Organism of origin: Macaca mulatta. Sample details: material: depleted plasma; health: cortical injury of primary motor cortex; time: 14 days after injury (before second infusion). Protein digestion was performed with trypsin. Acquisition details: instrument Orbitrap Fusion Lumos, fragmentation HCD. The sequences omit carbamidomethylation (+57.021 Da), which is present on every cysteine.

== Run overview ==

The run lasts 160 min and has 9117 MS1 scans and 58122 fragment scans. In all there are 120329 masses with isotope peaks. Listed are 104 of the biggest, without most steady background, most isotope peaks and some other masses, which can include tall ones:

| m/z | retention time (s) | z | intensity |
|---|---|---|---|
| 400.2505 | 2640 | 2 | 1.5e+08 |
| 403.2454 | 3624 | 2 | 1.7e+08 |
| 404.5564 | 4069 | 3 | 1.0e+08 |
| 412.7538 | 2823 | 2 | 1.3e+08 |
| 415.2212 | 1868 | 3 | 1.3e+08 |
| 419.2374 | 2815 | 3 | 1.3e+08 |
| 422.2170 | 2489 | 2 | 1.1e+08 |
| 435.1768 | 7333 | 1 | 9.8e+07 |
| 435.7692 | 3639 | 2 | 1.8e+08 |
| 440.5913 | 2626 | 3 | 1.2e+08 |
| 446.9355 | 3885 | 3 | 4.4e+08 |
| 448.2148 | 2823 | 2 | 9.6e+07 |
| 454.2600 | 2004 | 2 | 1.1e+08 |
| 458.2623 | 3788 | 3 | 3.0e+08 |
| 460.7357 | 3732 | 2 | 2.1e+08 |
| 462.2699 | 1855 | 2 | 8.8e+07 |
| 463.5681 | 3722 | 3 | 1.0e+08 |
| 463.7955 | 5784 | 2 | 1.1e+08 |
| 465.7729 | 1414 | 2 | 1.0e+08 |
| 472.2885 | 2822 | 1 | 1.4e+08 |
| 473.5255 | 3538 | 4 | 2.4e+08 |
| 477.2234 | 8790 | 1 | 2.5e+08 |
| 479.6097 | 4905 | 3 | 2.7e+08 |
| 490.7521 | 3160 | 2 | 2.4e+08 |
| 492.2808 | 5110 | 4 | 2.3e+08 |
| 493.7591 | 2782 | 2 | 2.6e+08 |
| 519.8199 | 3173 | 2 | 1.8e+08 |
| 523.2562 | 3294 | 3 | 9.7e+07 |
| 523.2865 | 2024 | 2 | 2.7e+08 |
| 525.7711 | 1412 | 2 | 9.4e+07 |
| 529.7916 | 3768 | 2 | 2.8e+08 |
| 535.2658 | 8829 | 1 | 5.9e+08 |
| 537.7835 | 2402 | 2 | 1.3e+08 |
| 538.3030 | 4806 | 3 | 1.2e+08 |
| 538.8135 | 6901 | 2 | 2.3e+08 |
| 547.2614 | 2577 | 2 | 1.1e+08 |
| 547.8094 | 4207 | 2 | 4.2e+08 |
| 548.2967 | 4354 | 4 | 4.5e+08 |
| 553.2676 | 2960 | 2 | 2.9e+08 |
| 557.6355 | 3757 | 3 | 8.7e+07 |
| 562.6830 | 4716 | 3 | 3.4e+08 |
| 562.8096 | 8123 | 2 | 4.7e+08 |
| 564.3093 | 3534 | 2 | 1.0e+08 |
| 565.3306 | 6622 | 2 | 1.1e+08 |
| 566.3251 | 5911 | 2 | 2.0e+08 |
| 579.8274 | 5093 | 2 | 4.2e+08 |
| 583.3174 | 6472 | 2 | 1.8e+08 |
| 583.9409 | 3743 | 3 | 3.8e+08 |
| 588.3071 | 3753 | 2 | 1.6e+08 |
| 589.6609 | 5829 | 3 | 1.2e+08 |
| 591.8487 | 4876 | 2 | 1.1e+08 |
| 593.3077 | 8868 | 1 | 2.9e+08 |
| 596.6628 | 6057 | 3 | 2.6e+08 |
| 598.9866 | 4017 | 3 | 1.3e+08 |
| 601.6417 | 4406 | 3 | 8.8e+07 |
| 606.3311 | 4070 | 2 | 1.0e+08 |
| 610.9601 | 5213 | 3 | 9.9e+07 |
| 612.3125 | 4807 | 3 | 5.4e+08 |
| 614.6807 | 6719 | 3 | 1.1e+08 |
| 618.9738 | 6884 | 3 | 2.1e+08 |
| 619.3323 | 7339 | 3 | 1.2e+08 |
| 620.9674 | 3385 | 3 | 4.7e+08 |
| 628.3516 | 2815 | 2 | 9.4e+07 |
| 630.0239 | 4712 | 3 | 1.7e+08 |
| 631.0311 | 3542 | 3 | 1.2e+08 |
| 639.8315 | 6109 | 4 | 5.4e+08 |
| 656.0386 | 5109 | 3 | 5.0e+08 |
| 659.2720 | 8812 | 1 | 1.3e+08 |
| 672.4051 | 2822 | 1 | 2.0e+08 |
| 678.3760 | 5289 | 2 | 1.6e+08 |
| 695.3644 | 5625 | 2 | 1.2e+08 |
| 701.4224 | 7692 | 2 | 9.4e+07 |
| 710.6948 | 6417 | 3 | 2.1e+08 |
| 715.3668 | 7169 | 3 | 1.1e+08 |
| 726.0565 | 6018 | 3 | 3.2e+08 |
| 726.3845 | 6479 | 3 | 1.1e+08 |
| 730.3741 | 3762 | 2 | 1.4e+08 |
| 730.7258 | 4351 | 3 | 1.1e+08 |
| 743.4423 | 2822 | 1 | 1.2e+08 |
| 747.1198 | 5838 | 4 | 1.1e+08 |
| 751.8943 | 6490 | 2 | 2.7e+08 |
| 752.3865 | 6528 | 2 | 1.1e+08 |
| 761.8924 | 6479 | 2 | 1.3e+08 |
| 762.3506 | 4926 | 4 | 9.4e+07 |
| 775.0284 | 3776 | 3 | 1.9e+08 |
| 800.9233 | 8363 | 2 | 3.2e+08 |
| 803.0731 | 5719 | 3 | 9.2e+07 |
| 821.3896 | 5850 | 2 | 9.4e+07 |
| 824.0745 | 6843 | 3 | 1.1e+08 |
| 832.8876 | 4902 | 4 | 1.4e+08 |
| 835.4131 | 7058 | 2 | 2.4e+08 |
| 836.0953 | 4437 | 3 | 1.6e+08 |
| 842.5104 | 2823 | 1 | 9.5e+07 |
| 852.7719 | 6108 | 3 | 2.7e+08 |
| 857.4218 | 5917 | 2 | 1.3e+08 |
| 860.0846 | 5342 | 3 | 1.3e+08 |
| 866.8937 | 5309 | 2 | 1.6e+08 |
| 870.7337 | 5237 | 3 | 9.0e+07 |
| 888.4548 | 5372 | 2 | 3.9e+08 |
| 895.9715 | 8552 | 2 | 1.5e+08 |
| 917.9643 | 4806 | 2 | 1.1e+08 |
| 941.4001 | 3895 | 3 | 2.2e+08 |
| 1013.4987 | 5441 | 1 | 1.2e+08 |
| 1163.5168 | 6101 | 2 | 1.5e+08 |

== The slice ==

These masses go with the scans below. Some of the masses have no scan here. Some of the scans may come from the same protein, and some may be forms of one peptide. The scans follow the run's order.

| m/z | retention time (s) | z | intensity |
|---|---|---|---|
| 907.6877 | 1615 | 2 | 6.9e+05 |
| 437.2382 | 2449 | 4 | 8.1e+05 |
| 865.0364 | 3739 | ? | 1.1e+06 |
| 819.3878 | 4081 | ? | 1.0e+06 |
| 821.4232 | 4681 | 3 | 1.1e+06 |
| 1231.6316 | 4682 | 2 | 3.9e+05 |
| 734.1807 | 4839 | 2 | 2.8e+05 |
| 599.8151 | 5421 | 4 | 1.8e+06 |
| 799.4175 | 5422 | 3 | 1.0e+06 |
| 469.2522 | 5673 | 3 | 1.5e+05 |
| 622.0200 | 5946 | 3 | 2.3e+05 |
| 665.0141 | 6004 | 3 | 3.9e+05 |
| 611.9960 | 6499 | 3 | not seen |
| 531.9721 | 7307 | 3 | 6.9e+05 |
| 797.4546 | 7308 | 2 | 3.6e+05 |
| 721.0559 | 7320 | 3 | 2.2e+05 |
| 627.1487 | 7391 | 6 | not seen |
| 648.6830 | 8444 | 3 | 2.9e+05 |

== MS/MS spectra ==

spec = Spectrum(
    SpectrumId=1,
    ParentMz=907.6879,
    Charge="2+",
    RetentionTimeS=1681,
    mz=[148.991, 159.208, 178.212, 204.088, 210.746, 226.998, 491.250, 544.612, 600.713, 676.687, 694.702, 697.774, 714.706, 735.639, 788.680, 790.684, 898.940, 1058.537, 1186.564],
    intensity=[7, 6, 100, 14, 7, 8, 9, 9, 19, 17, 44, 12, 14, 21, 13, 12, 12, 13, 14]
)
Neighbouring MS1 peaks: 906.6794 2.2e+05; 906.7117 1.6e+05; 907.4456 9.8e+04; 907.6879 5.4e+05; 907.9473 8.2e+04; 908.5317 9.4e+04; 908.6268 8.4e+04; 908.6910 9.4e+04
Best candidate: not identified

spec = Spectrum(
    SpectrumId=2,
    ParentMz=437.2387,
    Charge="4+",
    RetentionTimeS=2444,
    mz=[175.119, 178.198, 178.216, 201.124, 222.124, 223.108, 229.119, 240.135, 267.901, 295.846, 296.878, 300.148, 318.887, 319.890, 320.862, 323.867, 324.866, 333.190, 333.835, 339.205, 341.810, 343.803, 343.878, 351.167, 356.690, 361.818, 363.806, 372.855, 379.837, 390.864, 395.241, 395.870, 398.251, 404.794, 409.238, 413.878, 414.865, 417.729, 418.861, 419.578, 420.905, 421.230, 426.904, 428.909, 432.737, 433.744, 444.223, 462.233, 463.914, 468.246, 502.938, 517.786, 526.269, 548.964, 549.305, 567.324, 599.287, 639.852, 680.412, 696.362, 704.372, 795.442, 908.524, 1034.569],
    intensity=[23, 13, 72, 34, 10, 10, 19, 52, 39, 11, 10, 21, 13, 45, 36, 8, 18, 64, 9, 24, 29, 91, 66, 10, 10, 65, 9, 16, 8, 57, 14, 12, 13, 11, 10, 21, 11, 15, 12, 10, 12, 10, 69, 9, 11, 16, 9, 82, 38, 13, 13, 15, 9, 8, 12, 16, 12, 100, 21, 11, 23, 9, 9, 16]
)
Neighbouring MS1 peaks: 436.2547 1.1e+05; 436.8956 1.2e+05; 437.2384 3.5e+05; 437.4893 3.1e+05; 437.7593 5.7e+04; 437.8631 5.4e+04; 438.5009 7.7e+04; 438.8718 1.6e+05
Best candidate: (pyro)-QKVEPLRAELHEGTR, almost certain, 99%
From: Apolipoprotein A-I (APOA1, F7FQM7)
Peak annotations: y1 (175.119), b2-H2O (222.124), b2-NH3 (223.108), b2 (240.135), y5(2+) (300.148), y3 (333.190), b3 (339.205), y6(2+) (356.690), b7-NH3(2+) (409.238), y11(3+) (426.904), b11(3+) (428.909), p-H2O(4+) (432.737), y4-H2O (444.223), y4 (462.233), b4 (468.246), y13(3+) (502.938), b9(2+) (517.786), y9-NH3(2+) (526.269), PLRAE internal (567.324), y5 (599.287), y11(2+) (639.852), PLRAEL internal (680.412), y12(2+) (704.372), b9 (1034.569)

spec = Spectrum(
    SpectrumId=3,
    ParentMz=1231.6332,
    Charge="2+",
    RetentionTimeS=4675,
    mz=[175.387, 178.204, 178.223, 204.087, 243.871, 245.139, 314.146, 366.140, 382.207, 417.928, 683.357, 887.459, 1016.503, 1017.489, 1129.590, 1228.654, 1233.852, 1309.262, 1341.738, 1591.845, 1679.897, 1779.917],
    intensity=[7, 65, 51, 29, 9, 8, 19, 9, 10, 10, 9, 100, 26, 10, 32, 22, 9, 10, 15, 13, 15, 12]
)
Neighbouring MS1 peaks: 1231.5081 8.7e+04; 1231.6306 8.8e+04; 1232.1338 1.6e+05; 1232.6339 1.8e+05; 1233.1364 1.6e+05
Best candidate: AGGQIQQTSYSIVLEPQGQTQTK, highly likely, 90%
From: Complement C3 (LOC714514, A0A1D5QCC0)
Peak annotations: b4 (314.146), y8 (887.459), y9 (1016.503), y10 (1129.590), y11 (1228.654), y12 (1341.738), y14 (1591.845), y16 (1779.917)

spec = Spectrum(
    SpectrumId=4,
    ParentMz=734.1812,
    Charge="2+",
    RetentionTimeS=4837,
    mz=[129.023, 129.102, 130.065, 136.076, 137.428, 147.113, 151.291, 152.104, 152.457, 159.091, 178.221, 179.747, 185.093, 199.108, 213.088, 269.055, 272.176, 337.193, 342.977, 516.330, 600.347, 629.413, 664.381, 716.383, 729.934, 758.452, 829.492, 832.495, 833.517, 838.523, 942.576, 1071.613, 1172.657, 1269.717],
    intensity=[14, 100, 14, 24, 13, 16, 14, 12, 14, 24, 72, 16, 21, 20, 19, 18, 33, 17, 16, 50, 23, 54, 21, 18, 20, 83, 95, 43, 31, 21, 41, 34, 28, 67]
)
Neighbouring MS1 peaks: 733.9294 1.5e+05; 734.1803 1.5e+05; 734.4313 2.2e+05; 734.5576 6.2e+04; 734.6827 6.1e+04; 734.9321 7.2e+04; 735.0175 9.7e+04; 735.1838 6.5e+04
Best candidate: no peptide assigned

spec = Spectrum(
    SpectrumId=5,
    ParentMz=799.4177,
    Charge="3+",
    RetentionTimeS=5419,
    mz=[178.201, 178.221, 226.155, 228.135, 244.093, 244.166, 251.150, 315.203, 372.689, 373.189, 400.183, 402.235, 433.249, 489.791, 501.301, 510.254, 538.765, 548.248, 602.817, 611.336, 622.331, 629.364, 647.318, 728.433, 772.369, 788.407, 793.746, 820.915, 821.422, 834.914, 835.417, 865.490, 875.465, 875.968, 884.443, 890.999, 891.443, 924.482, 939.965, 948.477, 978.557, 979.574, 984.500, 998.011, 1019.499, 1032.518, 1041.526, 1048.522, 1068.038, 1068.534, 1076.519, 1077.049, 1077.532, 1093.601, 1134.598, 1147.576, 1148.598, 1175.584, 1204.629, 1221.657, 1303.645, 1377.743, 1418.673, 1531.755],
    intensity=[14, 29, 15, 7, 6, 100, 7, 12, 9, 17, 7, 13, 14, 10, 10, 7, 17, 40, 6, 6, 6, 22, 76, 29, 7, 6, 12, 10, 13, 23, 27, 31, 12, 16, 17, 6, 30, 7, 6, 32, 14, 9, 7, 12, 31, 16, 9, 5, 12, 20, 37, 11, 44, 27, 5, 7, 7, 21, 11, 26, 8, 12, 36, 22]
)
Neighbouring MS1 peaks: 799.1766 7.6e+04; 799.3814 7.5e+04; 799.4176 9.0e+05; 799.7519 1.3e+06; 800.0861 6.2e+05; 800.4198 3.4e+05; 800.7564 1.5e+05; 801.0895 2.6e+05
Best candidate: FREDVPFQGVQDLHVQVSAPK, almost certain, 99%
From: Complement C3 (LOC714514, A0A1D5QCC0)
Peak annotations: y2-H2O (226.155), VQ internal (228.135), QD internal (244.093), y2 (244.166), LH internal (251.150), y3 (315.203), b6(2+) (372.689), PFQ internal (373.189), GVQD internal (400.183), y4 (402.235), y8(2+) (433.249), y9(2+) (489.791), y5 (501.301), b8(2+) (510.254), b9(2+) (538.765), b4 (548.248), y11-NH3(2+) (602.817), y11(2+) (611.336), y6 (629.364), b5 (647.318), y7 (728.433), p-NH3(3+) (793.746), b14(2+) (834.914), b14(2+) 13C (835.417), y8 (865.490), y16(2+) (875.465), y16(2+) 13C (875.968), b15(2+) (884.443), b7 (891.443), b16-NH3(2+) (939.965), b16(2+) (948.477), b17(2+) (998.011), b8 (1019.499), b18-H2O(2+) (1032.518), b18(2+) (1041.526), a9 (1048.522), b19-H2O(2+) (1068.038), b19-NH3(2+) (1068.534), b9 (1076.519), b19(2+) (1077.049), y10 (1093.601), b10 (1175.584), y11-NH3 (1204.629), y11 (1221.657), b11 (1303.645), y13 (1377.743), b12 (1418.673), b13 (1531.755)

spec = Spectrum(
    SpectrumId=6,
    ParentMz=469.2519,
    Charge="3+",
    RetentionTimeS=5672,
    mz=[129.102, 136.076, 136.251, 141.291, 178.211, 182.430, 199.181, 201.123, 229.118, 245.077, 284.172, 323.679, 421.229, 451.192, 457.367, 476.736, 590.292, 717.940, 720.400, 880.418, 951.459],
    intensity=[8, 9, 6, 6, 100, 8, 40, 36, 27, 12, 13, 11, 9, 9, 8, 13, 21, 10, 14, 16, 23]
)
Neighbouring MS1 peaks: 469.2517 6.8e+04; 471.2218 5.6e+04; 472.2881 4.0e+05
Best candidate: LLDIACWLHHK, almost certain, 99%
From: Cathepsin D (EGK_05855, G7NBL1)
Peak annotations: y1-H2O (129.102), a2 (199.181), y2 (284.172), y3 (421.229), y9(2+) (590.292), y5 (720.400), y6 (880.418), y7 (951.459)

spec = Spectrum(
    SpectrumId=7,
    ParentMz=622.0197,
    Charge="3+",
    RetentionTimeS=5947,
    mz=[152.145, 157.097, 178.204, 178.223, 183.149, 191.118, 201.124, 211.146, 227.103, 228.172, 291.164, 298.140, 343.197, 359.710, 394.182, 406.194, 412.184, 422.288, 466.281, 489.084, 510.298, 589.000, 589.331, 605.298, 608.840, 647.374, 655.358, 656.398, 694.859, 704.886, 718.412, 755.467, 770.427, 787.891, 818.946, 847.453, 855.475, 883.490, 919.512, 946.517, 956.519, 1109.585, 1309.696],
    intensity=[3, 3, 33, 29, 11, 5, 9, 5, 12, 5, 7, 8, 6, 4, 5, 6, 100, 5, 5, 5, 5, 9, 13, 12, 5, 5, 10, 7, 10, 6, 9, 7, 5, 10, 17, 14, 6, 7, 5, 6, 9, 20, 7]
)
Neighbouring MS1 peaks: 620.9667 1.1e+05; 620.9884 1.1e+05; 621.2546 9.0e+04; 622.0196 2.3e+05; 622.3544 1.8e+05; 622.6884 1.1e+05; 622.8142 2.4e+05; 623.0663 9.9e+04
Best candidate: VKDLVTVYVEALKDSGK, almost certain, 99%
From: Apolipoprotein A-I (APOA1, F7FQM7)
Peak annotations: b2-NH3 (211.146), b2 (228.172), y3 (291.164), b3 (343.197), y7(2+) (359.710), y4 (406.194), y16(3+) (589.000), y16(3+) 13C (589.331), y6 (647.374), y12(2+) (655.358), b6 (656.398), y13(2+) (704.886), y7 (718.412), b7 (755.467), y15(2+) (818.946), y8 (847.453), y9 (946.517), y10 (1109.585), y12 (1309.696)

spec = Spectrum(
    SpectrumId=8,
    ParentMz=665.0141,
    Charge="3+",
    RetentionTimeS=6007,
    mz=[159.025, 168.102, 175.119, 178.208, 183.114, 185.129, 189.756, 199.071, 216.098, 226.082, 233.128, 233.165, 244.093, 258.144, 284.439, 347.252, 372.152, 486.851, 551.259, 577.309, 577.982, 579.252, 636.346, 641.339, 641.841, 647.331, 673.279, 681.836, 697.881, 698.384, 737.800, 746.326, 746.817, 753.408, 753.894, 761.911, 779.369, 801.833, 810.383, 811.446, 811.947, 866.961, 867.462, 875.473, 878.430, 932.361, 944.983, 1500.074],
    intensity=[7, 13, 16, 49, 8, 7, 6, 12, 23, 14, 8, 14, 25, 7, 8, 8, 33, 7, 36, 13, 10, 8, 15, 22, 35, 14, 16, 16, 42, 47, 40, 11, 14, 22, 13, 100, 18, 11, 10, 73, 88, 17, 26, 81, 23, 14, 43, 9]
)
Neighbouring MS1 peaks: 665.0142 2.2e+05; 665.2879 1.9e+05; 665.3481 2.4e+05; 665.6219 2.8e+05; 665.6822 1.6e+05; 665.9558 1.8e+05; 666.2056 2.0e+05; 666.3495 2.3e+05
Best candidate: NEQVQIQAVLYNFRDR, highly likely, 90%
From: Complement C3 (LOC714514, A0A1D5QCC0)
Peak annotations: y1 (175.119), a2 (216.098), b2-H2O (226.082), b2 (244.093), b3 (372.152), y9(2+) (577.309), y10(2+) (641.339), y10(2+) 13C (641.841), y11(2+) (697.881), y11(2+) 13C (698.384), y12(2+) (761.911), y13(2+) (811.446), y13(2+) 13C (811.947), y14-NH3(2+) (866.961), y14-NH3(2+) 13C (867.462), y14(2+) (875.473)

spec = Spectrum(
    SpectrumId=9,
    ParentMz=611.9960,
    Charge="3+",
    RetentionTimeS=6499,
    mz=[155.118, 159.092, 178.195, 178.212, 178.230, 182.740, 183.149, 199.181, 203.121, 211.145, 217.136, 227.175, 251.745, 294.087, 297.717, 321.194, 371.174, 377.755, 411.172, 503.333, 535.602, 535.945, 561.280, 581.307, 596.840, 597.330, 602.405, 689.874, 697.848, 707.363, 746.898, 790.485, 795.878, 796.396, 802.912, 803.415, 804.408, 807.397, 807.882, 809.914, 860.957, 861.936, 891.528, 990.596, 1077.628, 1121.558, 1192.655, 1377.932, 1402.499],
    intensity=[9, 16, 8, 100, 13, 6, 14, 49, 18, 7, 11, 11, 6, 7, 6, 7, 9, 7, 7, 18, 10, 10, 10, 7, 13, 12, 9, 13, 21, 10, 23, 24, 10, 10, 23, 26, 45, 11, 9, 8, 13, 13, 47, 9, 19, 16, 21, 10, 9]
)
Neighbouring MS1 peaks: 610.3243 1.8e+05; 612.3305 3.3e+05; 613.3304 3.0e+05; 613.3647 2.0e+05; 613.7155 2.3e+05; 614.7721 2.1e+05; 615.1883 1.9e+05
Best candidate: LLDNWDSVTSTVSKLR, almost certain, 99%
From: Apolipoprotein A-I (APOA1, F7FQM7)
Peak annotations: immonium W (159.092), a2 (199.181), b2 (227.175), y4 (503.333), y11(2+) (596.840), y5 (602.405), y12(2+) (689.874), y13(2+) (746.898), y7 (790.485), y14-NH3(2+) (795.878), y14(2+) (804.408), y15(2+) (860.957), y8 (891.528), y9 (990.596), y10 (1077.628), y11 (1192.655)

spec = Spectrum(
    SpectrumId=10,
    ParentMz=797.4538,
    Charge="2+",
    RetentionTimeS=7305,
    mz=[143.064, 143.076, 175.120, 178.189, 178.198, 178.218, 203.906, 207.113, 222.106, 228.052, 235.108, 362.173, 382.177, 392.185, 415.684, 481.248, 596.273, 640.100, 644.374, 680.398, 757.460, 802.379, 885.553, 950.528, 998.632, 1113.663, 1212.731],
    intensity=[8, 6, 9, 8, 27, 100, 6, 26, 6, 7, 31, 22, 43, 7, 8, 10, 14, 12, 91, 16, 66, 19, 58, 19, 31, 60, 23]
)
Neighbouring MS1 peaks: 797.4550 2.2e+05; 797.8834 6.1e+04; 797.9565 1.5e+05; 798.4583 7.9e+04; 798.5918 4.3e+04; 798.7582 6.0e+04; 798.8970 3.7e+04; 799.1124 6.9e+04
Best candidate: SFFVDLKLPSSVVR, almost certain, 99%
From: Complement C3 (LOC714514, A0A1D5QCC0)
Peak annotations: y1 (175.120), a2 (207.113), b2 (235.108), FVD internal (362.173), b3 (382.177), b4 (481.248), b5 (596.273), y6 (644.374), y12(2+) (680.398), y7 (757.460), y8 (885.553), b8 (950.528), y9 (998.632), y10 (1113.663), y11 (1212.731)

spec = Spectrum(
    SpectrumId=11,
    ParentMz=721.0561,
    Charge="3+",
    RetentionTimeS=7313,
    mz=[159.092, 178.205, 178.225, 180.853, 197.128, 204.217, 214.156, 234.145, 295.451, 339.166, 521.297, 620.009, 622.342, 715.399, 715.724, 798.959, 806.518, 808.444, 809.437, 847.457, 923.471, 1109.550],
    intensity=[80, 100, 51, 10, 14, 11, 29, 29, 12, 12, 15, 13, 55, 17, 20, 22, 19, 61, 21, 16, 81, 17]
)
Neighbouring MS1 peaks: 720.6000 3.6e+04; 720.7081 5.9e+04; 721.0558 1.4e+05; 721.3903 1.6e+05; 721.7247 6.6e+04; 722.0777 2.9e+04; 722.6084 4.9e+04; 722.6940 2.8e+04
Best candidate: QLNLKLLDNWDSVTSTVSK, highly likely, 90%
From: Apolipoprotein A-I (APOA1, F7FQM7)
Peak annotations: immonium W (159.092), a2 (214.156), y2 (234.145), b3-NH3 (339.166), y5 (521.297), y6 (622.342), b7-NH3 (806.518), y8 (808.444), y9 (923.471), y10 (1109.550)

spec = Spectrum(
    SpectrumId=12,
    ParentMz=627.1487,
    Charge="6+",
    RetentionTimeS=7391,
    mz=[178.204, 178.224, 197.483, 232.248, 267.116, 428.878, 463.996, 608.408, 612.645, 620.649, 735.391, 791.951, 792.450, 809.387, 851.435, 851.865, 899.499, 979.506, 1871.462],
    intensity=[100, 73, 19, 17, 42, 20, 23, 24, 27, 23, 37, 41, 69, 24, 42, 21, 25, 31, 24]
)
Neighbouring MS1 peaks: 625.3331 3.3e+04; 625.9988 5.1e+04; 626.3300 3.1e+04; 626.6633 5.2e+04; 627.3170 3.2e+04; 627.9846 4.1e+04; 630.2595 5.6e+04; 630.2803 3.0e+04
Best candidate: none found

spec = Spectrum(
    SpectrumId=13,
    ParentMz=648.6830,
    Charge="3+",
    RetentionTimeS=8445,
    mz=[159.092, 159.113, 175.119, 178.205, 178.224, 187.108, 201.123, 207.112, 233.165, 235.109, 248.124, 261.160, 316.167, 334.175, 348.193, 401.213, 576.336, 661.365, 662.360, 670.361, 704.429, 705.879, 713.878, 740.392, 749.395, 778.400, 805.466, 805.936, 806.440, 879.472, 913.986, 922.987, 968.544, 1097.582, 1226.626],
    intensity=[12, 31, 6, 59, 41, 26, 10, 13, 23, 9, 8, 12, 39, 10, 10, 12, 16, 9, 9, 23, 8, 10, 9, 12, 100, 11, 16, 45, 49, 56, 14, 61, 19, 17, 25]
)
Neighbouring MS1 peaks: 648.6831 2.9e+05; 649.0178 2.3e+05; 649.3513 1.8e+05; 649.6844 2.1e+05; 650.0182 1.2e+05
Best candidate: VSFLSALEEYTKKLSTQ, almost certain, 99%
From: Apolipoprotein A-I (APOA1, F7FQM7)
Peak annotations: a2 (159.113), b2 (187.108), LS internal (201.123), SF-CO internal (207.112), FL-CO internal (233.165), SF internal (235.109), y2 (248.124), FL internal (261.160), b3-H2O (316.167), b3 (334.175), SFL internal (348.193), y5 (576.336), y11(2+) (670.361), y6 (704.429), y12(2+) (705.879), b13-NH3(2+) (740.392), y13(2+) (749.395), y14(2+) (805.936), y14(2+) 13C (806.440), y15(2+) (879.472), y16-H2O(2+) (913.986), y16(2+) (922.987), y8 (968.544), y9 (1097.582), y10 (1226.626)

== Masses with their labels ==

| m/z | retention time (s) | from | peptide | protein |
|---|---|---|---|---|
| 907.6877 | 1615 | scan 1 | unassigned | - |
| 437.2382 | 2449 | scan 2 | (pyro)-QKVEPLRAELHEGTR | APOA1 |
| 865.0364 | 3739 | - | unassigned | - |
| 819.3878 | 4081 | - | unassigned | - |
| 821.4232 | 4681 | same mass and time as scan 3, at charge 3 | AGGQIQQTSYSIVLEPQGQTQTK | Complement C3 (A0A1D5QCC0) |
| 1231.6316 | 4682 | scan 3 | AGGQIQQTSYSIVLEPQGQTQTK | Complement C3 (A0A1D5QCC0) |
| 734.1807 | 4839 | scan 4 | unassigned | - |
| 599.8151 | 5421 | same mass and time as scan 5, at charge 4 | FREDVPFQGVQDLHVQVSAPK | Complement C3 (A0A1D5QCC0) |
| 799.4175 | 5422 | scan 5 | FREDVPFQGVQDLHVQVSAPK | Complement C3 (A0A1D5QCC0) |
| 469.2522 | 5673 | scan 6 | LLDIACWLHHK | Cathepsin D (G7NBL1) |
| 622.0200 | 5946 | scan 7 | VKDLVTVYVEALKDSGK | APOA1 |
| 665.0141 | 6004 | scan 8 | NEQVQIQAVLYNFRDR | Complement C3 (A0A1D5QCC0) |
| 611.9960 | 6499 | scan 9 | LLDNWDSVTSTVSKLR | APOA1 |
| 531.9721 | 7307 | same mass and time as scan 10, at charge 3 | SFFVDLKLPSSVVR | Complement C3 (A0A1D5QCC0) |
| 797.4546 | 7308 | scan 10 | SFFVDLKLPSSVVR | Complement C3 (A0A1D5QCC0) |
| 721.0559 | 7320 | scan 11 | QLNLKLLDNWDSVTSTVSK | APOA1 |
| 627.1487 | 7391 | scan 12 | unassigned | - |
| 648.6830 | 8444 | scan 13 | VSFLSALEEYTKKLSTQ | APOA1 |

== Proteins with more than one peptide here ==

- Scans 2, 7, 9, 11 and 13: 5 peptides of Apolipoprotein A-I (APOA1, F7FQM7). These scans cover residues 35-51, 65-85, 141-155 and 251-267 of its 267 residues.
- Scans 3, 5, 8 and 10: 4 peptides of Complement C3 (LOC714514, A0A1D5QCC0). These scans cover residues 921-950, 1023-1045 and 1369-1389 of its 1747 residues.